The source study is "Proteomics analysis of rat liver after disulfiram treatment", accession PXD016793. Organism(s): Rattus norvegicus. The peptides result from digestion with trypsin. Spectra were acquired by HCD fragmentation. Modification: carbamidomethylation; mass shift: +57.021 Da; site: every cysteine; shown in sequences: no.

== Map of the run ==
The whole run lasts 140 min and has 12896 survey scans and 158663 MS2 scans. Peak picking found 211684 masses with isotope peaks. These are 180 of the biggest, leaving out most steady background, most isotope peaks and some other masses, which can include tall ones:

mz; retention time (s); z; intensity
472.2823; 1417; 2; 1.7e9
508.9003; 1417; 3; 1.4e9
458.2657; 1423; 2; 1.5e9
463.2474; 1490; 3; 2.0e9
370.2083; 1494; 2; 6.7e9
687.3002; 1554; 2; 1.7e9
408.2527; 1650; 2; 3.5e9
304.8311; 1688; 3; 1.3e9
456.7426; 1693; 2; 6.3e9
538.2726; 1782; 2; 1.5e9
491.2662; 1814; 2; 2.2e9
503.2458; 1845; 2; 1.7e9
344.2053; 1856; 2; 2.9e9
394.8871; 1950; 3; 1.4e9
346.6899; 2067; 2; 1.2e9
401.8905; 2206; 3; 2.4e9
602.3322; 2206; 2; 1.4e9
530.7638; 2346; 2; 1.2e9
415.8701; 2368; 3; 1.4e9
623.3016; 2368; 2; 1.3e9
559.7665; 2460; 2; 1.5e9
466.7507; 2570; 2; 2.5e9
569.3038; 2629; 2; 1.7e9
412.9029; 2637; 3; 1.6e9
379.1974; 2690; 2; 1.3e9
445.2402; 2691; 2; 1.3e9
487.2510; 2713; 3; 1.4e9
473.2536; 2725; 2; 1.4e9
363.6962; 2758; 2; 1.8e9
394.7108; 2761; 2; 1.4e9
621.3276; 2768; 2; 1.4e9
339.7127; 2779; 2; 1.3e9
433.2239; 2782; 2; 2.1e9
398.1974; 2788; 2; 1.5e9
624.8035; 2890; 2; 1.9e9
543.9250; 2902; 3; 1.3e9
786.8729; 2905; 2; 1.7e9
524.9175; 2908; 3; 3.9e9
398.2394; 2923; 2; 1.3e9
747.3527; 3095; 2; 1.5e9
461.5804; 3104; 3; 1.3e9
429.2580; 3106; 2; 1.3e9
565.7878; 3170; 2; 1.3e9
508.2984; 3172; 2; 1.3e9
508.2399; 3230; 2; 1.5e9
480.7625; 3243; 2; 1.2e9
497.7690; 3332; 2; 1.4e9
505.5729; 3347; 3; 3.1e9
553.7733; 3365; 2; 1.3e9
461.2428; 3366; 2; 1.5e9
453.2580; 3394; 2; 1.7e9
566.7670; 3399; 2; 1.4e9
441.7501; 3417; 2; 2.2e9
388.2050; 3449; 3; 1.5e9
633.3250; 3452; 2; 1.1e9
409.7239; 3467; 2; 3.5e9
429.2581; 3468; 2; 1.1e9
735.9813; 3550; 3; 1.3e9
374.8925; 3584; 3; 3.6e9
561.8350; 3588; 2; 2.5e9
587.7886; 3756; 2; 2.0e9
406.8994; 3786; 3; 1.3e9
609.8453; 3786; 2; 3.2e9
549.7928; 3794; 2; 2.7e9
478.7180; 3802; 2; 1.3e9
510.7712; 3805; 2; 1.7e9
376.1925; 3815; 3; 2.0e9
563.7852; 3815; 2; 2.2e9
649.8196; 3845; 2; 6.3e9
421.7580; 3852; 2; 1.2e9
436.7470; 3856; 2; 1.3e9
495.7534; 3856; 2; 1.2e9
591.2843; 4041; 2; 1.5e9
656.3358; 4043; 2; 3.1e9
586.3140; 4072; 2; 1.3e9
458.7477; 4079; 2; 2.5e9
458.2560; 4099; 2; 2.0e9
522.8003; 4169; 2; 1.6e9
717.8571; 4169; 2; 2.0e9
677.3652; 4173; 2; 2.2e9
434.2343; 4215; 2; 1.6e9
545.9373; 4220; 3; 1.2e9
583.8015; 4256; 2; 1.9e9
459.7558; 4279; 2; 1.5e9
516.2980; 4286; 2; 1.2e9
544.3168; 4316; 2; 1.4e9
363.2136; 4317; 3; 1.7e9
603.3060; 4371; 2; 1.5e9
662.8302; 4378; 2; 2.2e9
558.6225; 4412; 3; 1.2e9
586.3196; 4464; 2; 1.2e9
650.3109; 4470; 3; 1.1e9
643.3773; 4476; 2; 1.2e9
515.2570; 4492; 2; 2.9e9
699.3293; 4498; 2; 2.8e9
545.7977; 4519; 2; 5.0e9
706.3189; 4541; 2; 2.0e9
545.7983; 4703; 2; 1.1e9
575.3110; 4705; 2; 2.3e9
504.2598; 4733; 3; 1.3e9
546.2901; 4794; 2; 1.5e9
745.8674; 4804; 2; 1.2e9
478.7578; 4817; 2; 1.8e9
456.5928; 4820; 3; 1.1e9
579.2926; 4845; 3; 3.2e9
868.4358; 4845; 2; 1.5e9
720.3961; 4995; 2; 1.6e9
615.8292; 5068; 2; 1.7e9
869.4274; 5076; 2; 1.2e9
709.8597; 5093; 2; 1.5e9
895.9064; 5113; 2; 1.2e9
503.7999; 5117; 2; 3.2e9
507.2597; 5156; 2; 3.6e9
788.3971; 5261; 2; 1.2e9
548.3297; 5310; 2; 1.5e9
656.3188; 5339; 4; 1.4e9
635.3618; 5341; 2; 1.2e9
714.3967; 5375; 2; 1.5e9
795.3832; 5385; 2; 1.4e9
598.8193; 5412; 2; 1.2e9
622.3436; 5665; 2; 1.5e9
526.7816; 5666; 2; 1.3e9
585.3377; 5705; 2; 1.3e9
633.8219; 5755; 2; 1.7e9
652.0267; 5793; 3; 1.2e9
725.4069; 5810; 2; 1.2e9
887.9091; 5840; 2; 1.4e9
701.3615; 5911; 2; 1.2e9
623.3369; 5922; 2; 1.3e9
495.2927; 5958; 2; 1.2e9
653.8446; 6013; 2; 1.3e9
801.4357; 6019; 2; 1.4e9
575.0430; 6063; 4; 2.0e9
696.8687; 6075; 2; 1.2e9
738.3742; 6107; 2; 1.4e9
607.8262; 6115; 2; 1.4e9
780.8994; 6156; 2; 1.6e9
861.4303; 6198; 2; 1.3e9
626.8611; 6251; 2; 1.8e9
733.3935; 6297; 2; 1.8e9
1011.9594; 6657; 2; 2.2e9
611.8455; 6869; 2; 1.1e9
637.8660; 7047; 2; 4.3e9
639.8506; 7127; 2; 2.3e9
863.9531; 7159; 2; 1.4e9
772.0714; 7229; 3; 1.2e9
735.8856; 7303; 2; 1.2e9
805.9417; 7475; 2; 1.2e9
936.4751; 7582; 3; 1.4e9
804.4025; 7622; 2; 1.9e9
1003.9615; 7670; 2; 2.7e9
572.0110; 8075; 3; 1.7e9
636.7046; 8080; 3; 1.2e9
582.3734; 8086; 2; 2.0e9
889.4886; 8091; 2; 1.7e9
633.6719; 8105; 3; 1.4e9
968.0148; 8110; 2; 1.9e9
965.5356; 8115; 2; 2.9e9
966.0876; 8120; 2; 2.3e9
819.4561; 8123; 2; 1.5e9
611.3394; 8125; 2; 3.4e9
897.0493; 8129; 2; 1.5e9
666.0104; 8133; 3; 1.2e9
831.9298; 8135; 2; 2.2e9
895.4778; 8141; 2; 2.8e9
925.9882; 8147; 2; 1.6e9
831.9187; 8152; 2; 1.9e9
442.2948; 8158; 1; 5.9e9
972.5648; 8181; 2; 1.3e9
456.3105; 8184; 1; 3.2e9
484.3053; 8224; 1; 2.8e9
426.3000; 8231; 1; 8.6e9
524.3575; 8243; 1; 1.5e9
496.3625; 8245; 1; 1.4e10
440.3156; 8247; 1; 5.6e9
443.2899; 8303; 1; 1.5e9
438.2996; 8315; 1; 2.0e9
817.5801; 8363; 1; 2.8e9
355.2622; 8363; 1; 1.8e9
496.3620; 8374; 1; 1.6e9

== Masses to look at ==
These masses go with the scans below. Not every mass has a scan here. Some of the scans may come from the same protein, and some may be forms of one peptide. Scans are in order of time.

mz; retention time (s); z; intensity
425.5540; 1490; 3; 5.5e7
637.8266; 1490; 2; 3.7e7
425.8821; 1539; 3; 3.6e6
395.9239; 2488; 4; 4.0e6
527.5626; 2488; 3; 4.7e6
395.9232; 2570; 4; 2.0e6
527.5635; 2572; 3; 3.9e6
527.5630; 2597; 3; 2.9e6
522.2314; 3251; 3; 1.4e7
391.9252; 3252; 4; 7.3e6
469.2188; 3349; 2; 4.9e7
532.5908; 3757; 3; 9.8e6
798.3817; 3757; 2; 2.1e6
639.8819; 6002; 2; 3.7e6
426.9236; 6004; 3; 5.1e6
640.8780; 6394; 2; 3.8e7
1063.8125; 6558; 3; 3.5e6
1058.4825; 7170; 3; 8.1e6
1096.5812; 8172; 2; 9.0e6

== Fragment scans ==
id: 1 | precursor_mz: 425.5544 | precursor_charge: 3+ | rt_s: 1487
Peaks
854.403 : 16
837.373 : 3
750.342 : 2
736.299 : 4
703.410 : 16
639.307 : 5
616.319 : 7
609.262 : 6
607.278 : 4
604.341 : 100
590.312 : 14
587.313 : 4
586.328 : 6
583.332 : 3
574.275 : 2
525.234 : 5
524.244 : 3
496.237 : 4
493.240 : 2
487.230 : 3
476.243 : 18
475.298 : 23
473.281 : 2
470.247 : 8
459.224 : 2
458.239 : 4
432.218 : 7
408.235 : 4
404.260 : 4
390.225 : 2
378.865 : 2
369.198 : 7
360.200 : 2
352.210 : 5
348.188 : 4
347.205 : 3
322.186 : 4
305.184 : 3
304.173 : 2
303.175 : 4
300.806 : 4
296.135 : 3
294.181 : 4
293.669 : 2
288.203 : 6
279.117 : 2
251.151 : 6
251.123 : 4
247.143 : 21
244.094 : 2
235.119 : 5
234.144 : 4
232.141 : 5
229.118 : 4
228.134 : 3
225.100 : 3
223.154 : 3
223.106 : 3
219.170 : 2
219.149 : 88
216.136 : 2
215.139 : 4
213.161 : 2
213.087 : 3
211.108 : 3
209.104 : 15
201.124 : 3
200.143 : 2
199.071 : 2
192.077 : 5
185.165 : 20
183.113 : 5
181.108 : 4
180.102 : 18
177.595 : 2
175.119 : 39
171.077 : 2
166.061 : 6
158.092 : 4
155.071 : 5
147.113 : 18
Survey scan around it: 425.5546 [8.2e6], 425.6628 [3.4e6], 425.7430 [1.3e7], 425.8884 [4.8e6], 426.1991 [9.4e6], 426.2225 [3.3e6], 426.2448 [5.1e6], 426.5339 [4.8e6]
Fragment annotation: 147.113 = y1 | 185.165 = a2 | 213.161 = b2 | 216.136 = y2-H2O | 234.144 = y2 | 348.188 = y3 | 458.239 = y4-H2O | 459.224 = y4-NH3 | 476.243 = y4 | 487.230 = y8-H2O++ | 496.237 = y8++ | 639.307 = y5 | 750.342 = y6-NH3 | 837.373 = y7-NH3 | 854.403 = y7
Peptide matches:
1) VIAHSQYQNSK [secure]

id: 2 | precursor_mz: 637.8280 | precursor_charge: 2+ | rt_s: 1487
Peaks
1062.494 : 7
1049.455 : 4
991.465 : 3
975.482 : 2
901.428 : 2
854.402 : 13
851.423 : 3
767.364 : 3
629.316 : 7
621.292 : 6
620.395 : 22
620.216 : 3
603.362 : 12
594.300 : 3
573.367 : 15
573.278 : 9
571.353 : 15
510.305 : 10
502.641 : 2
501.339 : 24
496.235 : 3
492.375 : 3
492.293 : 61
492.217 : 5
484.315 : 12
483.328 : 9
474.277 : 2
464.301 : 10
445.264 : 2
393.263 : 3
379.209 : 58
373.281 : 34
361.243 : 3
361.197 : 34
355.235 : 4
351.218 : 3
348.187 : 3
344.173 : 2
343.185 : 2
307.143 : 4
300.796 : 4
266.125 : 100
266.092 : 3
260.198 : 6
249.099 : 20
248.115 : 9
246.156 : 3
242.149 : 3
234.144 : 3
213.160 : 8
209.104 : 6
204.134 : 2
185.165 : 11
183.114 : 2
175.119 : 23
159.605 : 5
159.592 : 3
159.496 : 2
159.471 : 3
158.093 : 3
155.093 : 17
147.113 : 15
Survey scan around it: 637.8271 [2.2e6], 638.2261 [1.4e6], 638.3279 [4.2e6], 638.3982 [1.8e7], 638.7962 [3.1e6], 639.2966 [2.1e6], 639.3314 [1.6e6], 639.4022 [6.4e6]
Same neutral mass as scan 1, in a different charge state and at about the same time. Shared peaks include that scan's b2, y1, y2, y3, y7 and y8++.
Fragment annotation: 147.113 = y1 | 185.165 = a2 | 213.160 = b2 | 234.144 = y2 | 348.187 = y3 | 496.235 = y8++ | 621.292 = y5-H2O | 629.316 = prec-NH3++ | 767.364 = y6 | 854.402 = y7 | 991.465 = y8 | 1062.494 = y9
Peptide matches:
1) VIAHSQYQNSK [probable]

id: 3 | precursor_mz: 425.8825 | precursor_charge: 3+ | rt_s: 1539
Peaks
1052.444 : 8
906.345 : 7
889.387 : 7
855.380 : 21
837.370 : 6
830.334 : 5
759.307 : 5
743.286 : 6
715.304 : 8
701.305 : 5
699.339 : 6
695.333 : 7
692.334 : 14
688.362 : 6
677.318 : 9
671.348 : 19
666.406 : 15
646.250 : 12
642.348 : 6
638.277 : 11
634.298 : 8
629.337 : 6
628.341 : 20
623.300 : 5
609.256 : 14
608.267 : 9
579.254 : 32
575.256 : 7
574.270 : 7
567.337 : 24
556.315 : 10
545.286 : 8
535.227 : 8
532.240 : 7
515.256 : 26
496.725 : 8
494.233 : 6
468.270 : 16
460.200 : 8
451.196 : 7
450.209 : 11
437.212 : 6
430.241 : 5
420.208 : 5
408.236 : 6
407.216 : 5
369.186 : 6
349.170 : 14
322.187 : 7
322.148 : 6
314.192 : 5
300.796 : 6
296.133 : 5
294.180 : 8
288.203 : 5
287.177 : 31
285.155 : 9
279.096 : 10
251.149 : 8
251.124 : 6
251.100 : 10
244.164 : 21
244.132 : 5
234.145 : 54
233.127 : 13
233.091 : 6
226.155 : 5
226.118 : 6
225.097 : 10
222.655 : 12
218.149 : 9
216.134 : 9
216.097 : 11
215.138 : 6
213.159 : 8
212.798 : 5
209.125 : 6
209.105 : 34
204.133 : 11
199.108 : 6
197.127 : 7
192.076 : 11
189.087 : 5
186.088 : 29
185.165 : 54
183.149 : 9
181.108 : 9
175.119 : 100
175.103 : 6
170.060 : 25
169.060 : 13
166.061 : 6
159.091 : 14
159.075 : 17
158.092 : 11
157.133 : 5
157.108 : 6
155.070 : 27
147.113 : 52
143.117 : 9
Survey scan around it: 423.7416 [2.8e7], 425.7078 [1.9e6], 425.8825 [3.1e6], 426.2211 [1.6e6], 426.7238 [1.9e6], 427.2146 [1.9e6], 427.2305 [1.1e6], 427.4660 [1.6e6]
Relative to scan 2, this peptide measures about 0.98 Da heavier. The peaks in common include that scan's b2, y1 and y2. Moved by the same mass, divided by the ion's charge: that scan's y3 to 349.170, y7 to 855.380, y8++ to 496.725.
Fragment annotation: 147.113 = y1 | 185.165 = a2 | 213.159 = b2 | 216.134 = y2-H2O | 234.145 = y2 | 349.170 = y3 | 420.208 = prec-NH3+++ | 460.200 = y4-NH3 | 496.725 = y8++ | 532.240 = y9++ | 837.370 = y7-H2O | 855.380 = y7
Peptide matches:
1) VIAHSQYQN[Deamidated]SK [secure]

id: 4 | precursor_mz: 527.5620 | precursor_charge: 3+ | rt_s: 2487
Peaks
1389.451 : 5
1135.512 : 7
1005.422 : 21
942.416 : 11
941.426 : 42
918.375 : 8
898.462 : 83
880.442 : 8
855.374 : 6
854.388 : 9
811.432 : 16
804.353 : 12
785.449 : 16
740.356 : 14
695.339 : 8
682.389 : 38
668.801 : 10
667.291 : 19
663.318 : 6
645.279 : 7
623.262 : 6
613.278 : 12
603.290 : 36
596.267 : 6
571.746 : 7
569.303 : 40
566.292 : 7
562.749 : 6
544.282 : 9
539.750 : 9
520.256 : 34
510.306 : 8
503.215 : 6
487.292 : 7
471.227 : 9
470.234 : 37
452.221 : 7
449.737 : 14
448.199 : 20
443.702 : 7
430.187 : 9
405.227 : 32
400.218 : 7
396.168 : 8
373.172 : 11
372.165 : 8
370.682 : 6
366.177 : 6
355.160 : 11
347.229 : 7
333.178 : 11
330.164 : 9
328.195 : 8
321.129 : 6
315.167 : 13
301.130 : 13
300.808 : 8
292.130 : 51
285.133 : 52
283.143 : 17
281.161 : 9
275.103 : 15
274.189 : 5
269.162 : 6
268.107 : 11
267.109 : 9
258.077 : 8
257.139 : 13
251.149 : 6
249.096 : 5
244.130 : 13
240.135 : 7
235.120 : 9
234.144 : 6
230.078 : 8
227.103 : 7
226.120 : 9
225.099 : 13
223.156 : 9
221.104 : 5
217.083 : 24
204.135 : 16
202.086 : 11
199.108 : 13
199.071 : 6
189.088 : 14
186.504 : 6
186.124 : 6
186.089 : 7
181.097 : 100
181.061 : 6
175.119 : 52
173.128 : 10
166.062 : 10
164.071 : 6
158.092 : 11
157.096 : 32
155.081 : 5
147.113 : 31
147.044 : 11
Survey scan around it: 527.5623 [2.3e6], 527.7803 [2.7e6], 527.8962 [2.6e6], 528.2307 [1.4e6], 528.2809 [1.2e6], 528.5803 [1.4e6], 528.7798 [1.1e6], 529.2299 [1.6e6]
Fragment annotation: 158.092 = y1-NH3 | 175.119 = y1 | 274.189 = y2 | 275.103 = b2-NH3 | 292.130 = b2 | 405.227 = y3 | 503.215 = y8++ | 520.256 = y4 | 539.750 = y9-CH4SO++ | 571.746 = y9++ | 603.290 = y5-CH4SO | 613.278 = y10-CH4SO++ | 645.279 = y10++ | 667.291 = y5 | 740.356 = y6-CH4SO | 804.353 = y6 | 854.388 = y7-CH4SO | 941.426 = y8-CH4SO | 1005.422 = y8
Peptide matches:
1) YQFHSNHM[Oxidation]DMVR [secure]
Probably mixed in: GVSEIVHEGK [z=2] - 147.113 = y1 | 157.096 = b2 | 204.135 = y2 | 244.130 = b3 | 333.178 = y3 | 373.172 = b4 | 470.234 = y4 | 569.303 = y5 | 682.389 = y6 | 811.432 = y7 | 898.462 = y8

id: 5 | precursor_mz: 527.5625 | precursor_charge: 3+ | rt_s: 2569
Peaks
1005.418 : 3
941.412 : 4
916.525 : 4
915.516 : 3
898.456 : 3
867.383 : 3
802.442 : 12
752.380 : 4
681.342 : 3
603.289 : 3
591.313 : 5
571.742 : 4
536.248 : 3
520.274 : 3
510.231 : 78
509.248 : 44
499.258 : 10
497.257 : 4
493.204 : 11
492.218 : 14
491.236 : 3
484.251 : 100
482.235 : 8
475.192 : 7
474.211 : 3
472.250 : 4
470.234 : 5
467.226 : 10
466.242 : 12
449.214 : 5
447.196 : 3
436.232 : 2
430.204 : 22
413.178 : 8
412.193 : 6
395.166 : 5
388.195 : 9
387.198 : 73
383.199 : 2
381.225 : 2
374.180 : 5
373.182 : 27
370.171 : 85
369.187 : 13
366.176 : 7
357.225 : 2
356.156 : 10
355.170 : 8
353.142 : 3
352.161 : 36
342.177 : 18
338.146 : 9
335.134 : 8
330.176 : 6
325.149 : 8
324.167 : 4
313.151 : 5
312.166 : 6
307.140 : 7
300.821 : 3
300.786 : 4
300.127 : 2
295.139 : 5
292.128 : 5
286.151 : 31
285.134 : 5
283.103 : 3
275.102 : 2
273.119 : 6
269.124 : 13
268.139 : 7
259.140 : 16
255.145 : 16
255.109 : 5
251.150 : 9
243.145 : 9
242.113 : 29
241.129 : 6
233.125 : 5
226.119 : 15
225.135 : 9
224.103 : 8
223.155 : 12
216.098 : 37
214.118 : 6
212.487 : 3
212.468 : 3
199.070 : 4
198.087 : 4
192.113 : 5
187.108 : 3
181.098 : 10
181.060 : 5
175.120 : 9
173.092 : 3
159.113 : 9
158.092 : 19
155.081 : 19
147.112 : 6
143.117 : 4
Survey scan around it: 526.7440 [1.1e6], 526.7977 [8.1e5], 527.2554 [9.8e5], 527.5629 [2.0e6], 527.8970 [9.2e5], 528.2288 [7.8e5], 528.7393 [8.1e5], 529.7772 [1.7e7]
The same precursor as scan 4. A modification may sit on another residue here, which would move the fragments between the two sites. Shared peaks include scan 4's b2, y1, y8 and y9++.
Fragment annotation: 158.092 = y1-NH3 | 175.120 = y1 | 275.102 = b2-NH3 | 292.128 = b2 | 325.149 = y5-H2O++ | 357.225 = y3-CH4SO | 472.250 = y4-CH4SO | 536.248 = y4 | 571.742 = y9++ | 603.289 = y5-CH4SO | 1005.418 = y8
Peptide matches:
1) YQFHSNHMDM[Oxidation]VR [favoured]
2) YQFHSNHM[Oxidation]DMVR [outside chance]

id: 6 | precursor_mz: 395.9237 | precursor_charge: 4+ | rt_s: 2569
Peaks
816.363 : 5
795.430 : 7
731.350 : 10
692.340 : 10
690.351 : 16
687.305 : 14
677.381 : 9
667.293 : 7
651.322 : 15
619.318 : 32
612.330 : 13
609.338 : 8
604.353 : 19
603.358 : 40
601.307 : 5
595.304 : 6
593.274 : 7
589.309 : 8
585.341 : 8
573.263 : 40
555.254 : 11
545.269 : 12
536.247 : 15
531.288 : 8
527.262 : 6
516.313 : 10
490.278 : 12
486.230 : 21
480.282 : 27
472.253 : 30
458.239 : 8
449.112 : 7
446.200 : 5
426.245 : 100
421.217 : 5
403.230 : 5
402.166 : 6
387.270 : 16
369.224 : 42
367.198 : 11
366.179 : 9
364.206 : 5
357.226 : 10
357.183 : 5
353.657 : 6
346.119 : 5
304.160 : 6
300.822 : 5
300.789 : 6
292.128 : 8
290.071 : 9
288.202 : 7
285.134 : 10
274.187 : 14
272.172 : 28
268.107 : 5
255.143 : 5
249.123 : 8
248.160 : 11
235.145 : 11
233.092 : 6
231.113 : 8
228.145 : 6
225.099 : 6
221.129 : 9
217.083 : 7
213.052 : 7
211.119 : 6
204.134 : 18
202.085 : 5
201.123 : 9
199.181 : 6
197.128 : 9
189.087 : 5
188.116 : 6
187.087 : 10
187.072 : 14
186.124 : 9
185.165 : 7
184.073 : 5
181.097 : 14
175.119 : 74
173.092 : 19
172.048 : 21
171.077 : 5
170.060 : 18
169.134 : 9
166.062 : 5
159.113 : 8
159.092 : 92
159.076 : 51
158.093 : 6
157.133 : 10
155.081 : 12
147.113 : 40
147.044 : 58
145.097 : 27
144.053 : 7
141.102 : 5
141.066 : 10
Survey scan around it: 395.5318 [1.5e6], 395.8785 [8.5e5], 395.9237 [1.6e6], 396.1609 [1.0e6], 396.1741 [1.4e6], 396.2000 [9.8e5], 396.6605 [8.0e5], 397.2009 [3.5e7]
Same neutral mass as scan 4, in a different charge state. A modification may sit on another residue here, which would move the fragments between the two sites. Recurring here: that scan's b2, y1, y2 and y5.
Fragment annotation: 158.093 = y1-NH3 | 175.119 = y1 | 211.119 = y3++ | 274.187 = y2 | 292.128 = b2 | 357.226 = y3-CH4SO | 421.217 = y3 | 472.253 = y4-CH4SO | 536.247 = y4 | 667.293 = y5
Peptide matches:
1) YQFHSNHMDM[Oxidation]VR [probable]

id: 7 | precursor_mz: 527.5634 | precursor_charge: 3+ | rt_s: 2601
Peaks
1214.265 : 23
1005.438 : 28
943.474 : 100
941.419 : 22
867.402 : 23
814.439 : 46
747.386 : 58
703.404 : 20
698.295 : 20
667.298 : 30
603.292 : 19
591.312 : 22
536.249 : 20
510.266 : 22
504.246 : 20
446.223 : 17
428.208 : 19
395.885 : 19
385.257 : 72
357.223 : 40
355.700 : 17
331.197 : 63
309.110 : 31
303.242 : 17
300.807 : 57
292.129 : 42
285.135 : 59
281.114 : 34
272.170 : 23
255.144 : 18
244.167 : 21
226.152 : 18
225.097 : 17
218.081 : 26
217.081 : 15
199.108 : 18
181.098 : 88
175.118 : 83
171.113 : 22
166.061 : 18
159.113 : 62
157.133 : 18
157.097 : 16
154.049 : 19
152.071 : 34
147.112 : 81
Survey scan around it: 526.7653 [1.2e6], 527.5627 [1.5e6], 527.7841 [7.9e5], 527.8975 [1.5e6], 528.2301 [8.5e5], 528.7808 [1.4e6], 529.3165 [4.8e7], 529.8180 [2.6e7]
The same neutral mass as scan 6, in a different charge state. Recurring here: scan 6's b2, y1, y4 and y5.
Fragment annotation: 175.118 = y1 | 292.129 = b2 | 357.223 = y3-CH4SO | 536.249 = y4 | 603.292 = y5-CH4SO | 667.298 = y5 | 941.419 = y8-CH4SO | 1005.438 = y8
Peptide matches:
1) YQFHSNHMDM[Oxidation]VR [probable]
2) YQFHSNHM[Oxidation]DMVR [outside chance]

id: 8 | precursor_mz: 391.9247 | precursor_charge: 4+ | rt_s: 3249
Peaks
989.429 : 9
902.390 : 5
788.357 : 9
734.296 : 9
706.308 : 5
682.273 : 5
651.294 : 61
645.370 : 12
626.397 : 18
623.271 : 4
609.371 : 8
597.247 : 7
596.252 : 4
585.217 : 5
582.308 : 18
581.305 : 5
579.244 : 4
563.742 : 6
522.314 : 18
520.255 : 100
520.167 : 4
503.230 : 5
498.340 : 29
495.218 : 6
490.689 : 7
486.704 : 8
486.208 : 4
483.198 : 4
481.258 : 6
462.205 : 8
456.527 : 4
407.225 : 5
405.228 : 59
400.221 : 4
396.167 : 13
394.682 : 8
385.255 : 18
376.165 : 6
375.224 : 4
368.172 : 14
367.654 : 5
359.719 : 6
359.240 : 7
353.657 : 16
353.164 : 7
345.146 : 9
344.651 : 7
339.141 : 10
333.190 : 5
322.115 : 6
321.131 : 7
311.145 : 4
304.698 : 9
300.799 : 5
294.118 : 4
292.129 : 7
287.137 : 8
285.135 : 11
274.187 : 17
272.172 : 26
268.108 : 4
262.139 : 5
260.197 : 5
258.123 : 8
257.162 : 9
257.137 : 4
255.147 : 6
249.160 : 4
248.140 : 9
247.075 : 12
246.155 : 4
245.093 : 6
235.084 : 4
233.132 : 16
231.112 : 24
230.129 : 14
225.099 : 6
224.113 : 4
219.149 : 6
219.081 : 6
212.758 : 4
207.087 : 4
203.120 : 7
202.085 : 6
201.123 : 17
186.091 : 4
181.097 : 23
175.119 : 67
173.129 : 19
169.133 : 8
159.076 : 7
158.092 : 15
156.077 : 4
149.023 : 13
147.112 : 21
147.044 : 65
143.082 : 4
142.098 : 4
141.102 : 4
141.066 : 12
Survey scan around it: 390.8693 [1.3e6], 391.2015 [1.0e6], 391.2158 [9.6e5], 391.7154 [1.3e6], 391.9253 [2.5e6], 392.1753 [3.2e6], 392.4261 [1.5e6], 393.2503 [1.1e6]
Relative to scan 4, the neutral mass is about 15.99 Da lighter. Recurring here: scan 4's b2, y1, y2, y3 and y4. Moved by the same mass, divided by the ion's charge: that scan's y5 to 651.294, y6 to 788.357, y8 to 989.429, y8++ to 495.218, y9++ to 563.742.
Fragment annotation: 158.092 = y1-NH3 | 175.119 = y1 | 203.120 = y3++ | 257.162 = y2-NH3 | 274.187 = y2 | 292.129 = b2 | 321.131 = int(HSN-H2O) | 339.141 = int(HSN) | 376.165 = y9+++ | 394.682 = y6++ | 405.228 = y3 | 486.208 = y8-H2O++ | 486.704 = y8-NH3++ | 495.218 = y8++ | 503.230 = y4-NH3 | 520.255 = y4 | 563.742 = y9++ | 651.294 = y5 | 788.357 = y6 | 902.390 = y7 | 989.429 = y8
Peptide matches:
1) YQFHSNHMDMVR [secure]
Probably mixed in: GTQLLPR [z=2] - 159.076 = b2 | 272.172 = y2 | 287.137 = b3 | 385.255 = y3 | 400.221 = b4 | 498.340 = y4 | 626.397 = y5

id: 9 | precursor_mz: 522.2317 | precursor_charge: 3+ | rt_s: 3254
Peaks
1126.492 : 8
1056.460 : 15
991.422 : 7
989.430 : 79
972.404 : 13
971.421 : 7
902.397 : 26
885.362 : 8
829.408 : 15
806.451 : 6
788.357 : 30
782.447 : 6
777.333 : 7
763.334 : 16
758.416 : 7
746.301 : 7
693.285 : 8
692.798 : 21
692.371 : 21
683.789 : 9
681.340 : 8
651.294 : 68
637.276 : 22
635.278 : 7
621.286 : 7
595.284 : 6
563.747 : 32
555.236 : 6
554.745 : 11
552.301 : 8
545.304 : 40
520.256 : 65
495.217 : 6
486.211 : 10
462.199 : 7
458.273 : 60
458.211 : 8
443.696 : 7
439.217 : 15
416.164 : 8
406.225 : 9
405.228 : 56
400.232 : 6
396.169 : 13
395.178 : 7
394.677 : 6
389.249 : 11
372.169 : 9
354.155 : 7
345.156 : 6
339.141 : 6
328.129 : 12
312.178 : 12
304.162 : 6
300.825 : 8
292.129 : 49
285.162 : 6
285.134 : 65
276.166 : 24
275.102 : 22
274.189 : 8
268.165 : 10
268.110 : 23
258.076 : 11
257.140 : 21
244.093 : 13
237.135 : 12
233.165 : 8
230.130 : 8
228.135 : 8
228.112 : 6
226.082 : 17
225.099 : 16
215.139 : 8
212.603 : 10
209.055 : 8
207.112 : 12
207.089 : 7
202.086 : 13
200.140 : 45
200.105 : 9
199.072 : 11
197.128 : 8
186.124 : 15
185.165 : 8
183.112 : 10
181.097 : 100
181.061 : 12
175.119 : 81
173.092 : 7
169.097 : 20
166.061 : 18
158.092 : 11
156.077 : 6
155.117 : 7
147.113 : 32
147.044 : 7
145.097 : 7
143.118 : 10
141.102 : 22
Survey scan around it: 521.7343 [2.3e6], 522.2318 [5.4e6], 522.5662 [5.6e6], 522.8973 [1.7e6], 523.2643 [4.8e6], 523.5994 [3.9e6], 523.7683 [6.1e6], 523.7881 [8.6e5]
The same neutral mass as scan 8, in a different charge state and at about the same time. Shared peaks include scan 8's y4, y5, y6, y6++, y7, y8, y8++ and y9++.
Fragment annotation: 158.092 = y1-NH3 | 175.119 = y1 | 274.189 = y2 | 275.102 = b2-NH3 | 292.129 = b2 | 339.141 = int(HSN) | 354.155 = int(FHS-H2O) | 372.169 = int(FHS) | 394.677 = y6++ | 405.228 = y3 | 486.211 = y8-H2O++ | 495.217 = y8++ | 520.256 = y4 | 554.745 = y9-H2O++ | 555.236 = y9-NH3++ | 563.747 = y9++ | 637.276 = y10++ | 651.294 = y5 | 692.798 = y11-NH3++ | 777.333 = b6 | 788.357 = y6 | 885.362 = y7-NH3 | 902.397 = y7 | 971.421 = y8-H2O | 972.404 = y8-NH3 | 989.430 = y8 | 1126.492 = y9
Peptide matches:
1) YQFHSNHMDMVR [secure]

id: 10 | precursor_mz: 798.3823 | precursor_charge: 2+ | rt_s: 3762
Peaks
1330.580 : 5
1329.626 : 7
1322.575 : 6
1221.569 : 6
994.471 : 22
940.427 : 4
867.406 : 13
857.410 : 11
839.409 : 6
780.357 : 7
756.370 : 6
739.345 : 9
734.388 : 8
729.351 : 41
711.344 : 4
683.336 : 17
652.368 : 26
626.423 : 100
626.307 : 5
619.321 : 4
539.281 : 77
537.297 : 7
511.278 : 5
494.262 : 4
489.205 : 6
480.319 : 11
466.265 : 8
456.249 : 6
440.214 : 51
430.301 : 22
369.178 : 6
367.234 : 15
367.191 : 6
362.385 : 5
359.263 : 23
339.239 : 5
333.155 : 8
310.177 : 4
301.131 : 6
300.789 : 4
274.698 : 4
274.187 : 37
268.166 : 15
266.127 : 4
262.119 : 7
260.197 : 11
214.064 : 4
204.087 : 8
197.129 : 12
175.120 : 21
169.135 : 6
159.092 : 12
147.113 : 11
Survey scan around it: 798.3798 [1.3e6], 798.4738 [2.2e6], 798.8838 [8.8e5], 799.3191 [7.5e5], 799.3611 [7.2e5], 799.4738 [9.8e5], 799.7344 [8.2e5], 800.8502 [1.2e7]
Fragment annotation: 159.092 = Imm-W | 175.120 = y1 | 274.187 = y2 | 489.205 = b4 | 711.344 = y7-H2O | 729.351 = y7 | 739.345 = b6 | 839.409 = y8-H2O | 857.410 = y8 | 867.406 = b7 | 994.471 = y9 | 1322.575 = b12
Peptide matches:
1) TSWNIHQPGEGDVR [probable]

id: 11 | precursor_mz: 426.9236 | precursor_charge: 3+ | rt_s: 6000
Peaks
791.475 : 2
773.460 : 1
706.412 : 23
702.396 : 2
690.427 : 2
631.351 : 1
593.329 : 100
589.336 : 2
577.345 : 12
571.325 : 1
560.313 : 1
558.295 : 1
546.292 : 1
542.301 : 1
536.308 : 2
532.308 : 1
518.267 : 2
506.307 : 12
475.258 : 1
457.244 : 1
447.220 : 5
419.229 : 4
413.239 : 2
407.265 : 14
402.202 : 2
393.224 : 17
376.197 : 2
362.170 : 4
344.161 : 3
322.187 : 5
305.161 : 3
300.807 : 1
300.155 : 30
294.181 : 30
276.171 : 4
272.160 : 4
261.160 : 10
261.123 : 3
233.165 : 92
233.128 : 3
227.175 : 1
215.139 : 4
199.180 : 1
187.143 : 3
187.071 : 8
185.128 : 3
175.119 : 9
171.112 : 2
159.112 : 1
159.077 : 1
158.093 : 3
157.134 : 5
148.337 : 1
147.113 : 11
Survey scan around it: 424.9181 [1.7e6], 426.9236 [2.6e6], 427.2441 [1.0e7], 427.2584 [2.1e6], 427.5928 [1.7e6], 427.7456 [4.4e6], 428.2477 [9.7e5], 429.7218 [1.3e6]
Fragment annotation: 158.093 = y1-NH3 | 175.119 = y1 | 305.161 = y2-NH3 | 322.187 = y2 | 376.197 = y3-NH3 | 393.224 = y3 | 506.307 = y4 | 560.313 = y5-NH3 | 571.325 = b5-H2O | 577.345 = y5 | 589.336 = b5 | 690.427 = y6 | 773.460 = b7 | 791.475 = y7
Peptide matches:
1) VKPYTLALAFR [secure]

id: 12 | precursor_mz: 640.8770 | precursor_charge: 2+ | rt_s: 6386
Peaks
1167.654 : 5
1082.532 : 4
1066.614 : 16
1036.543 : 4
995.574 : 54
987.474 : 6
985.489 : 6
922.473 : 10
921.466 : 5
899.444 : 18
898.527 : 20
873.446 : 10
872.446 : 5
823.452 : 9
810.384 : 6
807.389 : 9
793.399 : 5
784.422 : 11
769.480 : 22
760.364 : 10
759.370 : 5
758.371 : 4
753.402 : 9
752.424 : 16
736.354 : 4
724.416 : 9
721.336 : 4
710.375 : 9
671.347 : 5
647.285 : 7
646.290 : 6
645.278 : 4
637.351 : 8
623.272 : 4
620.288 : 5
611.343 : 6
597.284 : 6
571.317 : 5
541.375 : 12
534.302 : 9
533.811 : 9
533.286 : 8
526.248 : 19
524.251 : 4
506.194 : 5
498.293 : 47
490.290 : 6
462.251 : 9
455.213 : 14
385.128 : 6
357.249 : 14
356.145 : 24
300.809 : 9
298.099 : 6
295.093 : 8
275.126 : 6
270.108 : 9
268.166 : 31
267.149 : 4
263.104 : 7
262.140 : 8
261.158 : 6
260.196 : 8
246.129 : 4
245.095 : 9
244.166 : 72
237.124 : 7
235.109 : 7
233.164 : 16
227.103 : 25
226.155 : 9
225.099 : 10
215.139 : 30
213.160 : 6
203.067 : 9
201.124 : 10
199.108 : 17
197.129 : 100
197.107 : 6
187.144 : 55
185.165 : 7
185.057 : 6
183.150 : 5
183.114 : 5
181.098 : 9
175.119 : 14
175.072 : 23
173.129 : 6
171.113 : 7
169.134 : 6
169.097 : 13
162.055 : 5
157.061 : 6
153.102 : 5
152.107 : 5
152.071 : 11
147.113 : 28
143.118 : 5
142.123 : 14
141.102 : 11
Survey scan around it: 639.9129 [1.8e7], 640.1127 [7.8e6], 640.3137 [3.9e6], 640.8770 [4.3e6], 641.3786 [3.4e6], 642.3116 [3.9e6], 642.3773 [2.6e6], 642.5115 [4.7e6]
Fragment annotation: 141.102 = int(AP-CO) | 143.118 = int(VA-CO) | 147.113 = y1 | 169.097 = int(AP) | 171.113 = int(VA) | 187.144 = a2 | 197.129 = b2-H2O | 199.108 = int(PE-CO) | 215.139 = b2 | 226.155 = y2-H2O | 227.103 = int(PE) | 244.166 = y2 | 268.166 = b3-H2O | 356.145 = int(PEE) | 357.249 = y3 | 455.213 = int(PEEV) | 498.293 = y9++ | 526.248 = int(PEEVA) | 533.811 = y10++ | 541.375 = y5 | 769.480 = y7 | 898.527 = y8 | 995.574 = y9 | 1066.614 = y10 | 1167.654 = y11
Peptide matches:
1) LTAPEEVALLPK [secure]

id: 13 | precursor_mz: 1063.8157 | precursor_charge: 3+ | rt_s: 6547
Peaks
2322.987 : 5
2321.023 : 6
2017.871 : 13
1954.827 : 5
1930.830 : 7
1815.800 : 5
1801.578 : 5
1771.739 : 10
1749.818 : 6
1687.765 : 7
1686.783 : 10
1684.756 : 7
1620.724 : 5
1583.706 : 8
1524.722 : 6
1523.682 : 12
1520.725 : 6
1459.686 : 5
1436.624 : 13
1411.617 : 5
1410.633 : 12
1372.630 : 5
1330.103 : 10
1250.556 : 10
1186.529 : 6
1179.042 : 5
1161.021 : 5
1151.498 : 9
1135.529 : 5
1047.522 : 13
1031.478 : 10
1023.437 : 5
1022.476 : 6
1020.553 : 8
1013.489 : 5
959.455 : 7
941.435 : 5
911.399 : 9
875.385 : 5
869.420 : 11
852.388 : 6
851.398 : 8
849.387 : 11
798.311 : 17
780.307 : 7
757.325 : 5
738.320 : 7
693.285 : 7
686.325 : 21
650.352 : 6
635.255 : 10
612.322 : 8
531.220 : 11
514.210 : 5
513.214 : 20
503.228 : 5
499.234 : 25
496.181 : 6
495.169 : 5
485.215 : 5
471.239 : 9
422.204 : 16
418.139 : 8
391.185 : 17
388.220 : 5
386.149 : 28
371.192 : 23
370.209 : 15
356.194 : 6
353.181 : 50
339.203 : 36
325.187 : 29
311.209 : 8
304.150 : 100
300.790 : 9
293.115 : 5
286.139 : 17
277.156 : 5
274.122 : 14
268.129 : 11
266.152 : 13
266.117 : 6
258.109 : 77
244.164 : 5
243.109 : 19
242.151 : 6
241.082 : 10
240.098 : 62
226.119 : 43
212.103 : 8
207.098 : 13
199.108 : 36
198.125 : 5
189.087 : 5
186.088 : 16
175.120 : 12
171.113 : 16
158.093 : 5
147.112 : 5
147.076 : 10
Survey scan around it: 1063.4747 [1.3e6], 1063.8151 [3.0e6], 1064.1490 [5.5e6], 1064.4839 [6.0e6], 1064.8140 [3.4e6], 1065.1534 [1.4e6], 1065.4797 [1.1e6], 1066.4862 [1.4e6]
Fragment annotation: 171.113 = int(PT-CO) | 189.087 = y2-H2O | 198.125 = int(PQ-CO) | 199.108 = int(PT) | 207.098 = y2 | 226.119 = int(PQ) | 240.098 = b2-H2O | 241.082 = b2-NH3 | 242.151 = int(QI) | 258.109 = b2 | 274.122 = int(IC) | 277.156 = int(LY) | 286.139 = y3-H2O | 293.115 = int(YE) | 304.150 = y3 | 339.203 = int(PQI) | 353.181 = b3-H2O | 371.192 = b3 | 386.149 = int(CPQ) | 391.185 = y4 | 495.169 = int(YEDS) | 499.234 = int(QICP) | 503.228 = a4 | 513.214 = b4-H2O | 531.220 = b4 | 635.255 = y6 | 650.352 = int(PQIPVD) | 693.285 = int(PVDEHD) | 738.320 = b6-H2O | 780.307 = y7-H2O | 798.311 = y7 | 851.398 = b7-H2O | 852.388 = b7-NH3 | 869.420 = b7 | 911.399 = y8 | 959.455 = b16-H2O++ | 1047.522 = b9-H2O | 1161.021 = y20++ | 1330.103 = y23++ | 2321.023 = y20
Peptide matches:
1) EQICPQIPVDEHDM[Oxidation]KVDEVLYEDSPTS [probable]

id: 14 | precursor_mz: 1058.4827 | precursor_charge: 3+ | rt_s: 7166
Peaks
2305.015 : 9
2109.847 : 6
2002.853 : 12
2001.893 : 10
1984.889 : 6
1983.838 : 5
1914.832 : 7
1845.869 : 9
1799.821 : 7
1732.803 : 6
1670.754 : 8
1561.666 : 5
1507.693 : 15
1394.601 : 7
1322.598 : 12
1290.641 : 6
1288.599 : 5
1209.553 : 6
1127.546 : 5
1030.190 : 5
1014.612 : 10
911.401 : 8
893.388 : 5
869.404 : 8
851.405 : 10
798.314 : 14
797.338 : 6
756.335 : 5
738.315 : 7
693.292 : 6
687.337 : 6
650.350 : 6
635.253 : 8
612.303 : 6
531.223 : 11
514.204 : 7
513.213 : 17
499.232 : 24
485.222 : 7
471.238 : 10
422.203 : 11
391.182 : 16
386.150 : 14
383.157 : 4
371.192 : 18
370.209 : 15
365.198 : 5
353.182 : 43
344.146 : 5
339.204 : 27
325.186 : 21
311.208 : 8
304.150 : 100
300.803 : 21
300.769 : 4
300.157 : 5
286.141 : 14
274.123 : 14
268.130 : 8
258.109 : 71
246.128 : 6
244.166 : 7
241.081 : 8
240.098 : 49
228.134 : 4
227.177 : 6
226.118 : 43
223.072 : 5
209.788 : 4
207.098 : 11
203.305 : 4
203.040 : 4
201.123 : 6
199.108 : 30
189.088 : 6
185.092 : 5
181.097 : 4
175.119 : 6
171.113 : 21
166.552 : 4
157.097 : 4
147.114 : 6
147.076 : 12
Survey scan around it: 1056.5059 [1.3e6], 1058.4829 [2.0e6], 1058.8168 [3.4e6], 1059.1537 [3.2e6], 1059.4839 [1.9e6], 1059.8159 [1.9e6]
Compared with scan 13, the neutral mass is about 16.00 Da lighter. Recurring here: that scan's b3, b4, y2, y3, y4, y6, y7 and y8. Shifted by that mass: scan 13's y20 to 2305.015.
Fragment annotation: 157.097 = int(SP-CO) | 171.113 = int(PT-CO) | 181.097 = int(PT-H2O) | 185.092 = int(SP) | 189.088 = y2-H2O | 199.108 = int(PT) | 207.098 = y2 | 226.118 = int(PQ) | 240.098 = b2-H2O | 241.081 = b2-NH3 | 246.128 = int(IC-CO) | 258.109 = b2 | 274.123 = int(IC) | 286.141 = y3-H2O | 304.150 = y3 | 339.204 = int(PQI) | 344.146 = int(VDE) | 353.182 = b3-H2O | 371.192 = b3 | 386.150 = int(CPQ) | 391.182 = y4 | 499.232 = int(QICP) | 513.213 = b4-H2O | 531.223 = b4 | 635.253 = y6 | 650.350 = int(PQIPVD) | 756.335 = b6 | 798.314 = y7 | 851.405 = b7-H2O | 893.388 = y8-H2O | 911.401 = y8 | 1209.553 = y21++ | 2305.015 = y20
Peptide matches:
1) EQICPQIPVDEHDMKVDEVLYEDSPTS [probable]

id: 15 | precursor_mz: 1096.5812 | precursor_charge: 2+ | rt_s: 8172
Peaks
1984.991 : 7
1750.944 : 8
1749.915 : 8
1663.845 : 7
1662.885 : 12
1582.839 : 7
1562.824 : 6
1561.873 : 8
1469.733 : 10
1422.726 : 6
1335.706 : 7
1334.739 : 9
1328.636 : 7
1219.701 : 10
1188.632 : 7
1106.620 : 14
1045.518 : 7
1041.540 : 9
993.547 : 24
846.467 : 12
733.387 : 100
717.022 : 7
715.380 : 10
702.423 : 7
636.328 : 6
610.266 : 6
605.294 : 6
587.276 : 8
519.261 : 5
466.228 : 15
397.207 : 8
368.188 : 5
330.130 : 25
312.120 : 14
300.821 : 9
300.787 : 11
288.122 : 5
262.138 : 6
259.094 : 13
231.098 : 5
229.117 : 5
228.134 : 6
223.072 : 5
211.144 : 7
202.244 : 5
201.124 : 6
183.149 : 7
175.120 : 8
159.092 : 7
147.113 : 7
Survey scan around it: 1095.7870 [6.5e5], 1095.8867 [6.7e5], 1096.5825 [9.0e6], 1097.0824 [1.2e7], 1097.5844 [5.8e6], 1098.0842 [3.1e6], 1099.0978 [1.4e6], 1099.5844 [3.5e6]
Fragment annotation: 147.113 = y1 | 183.149 = int(LP-CO) | 201.124 = int(LS) | 211.144 = int(LP) | 228.134 = int(GGL) | 229.117 = int(LD) | 231.098 = a2 | 259.094 = b2 | 262.138 = y2 | 312.120 = b3-H2O | 330.130 = b3 | 466.228 = y4 | 636.328 = y6 | 715.380 = y7-H2O | 733.387 = y7 | 846.467 = y8 | 993.547 = y9 | 1106.620 = y10 | 1219.701 = y11 | 1334.739 = y12 | 1561.873 = y15 | 1662.885 = y16 | 1749.915 = y17
Peptide matches:
1) EEALSTGGLDLIFLPGLGFDK [secure]

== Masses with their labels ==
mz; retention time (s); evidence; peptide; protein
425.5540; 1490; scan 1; VIAHSQYQNSK; Mthfs
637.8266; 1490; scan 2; VIAHSQYQNSK; Mthfs
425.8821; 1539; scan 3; VIAHSQYQN[Deamidated]SK; Mthfs
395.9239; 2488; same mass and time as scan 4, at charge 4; YQFHSNHM[Oxidation]DMVR; Mthfs
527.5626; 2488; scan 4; YQFHSNHM[Oxidation]DMVR; Mthfs
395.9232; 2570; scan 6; YQFHSNHMDM[Oxidation]VR; Mthfs
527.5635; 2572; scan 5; YQFHSNHMDM[Oxidation]VR (site uncertain); Mthfs
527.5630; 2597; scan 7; YQFHSNHMDM[Oxidation]VR (site uncertain); Mthfs
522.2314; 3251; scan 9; YQFHSNHMDMVR; Mthfs
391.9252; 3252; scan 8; YQFHSNHMDMVR; Mthfs
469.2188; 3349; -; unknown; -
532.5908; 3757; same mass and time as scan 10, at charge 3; TSWNIHQPGEGDVR; Mthfs
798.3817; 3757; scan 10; TSWNIHQPGEGDVR; Mthfs
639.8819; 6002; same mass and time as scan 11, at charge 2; VKPYTLALAFR; Mthfs
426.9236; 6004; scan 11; VKPYTLALAFR; Mthfs
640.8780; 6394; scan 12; LTAPEEVALLPK; Mthfs
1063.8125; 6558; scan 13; EQICPQIPVDEHDM[Oxidation]KVDEVLYEDSPTS; Mthfs
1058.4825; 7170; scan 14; EQICPQIPVDEHDMKVDEVLYEDSPTS; Mthfs
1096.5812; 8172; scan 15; EEALSTGGLDLIFLPGLGFDK; Mthfs

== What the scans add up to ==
- Scans 1, 2, 3, 4, 5, 6, 7, 8, 9, 10, 11, 12, 13, 14 and 15: 7 peptides of 5-formyltetrahydrofolate cyclo-ligase (Mthfs, A6I201). These scans cover residues 40-50, 83-141 and 166-203 of its 203 residues.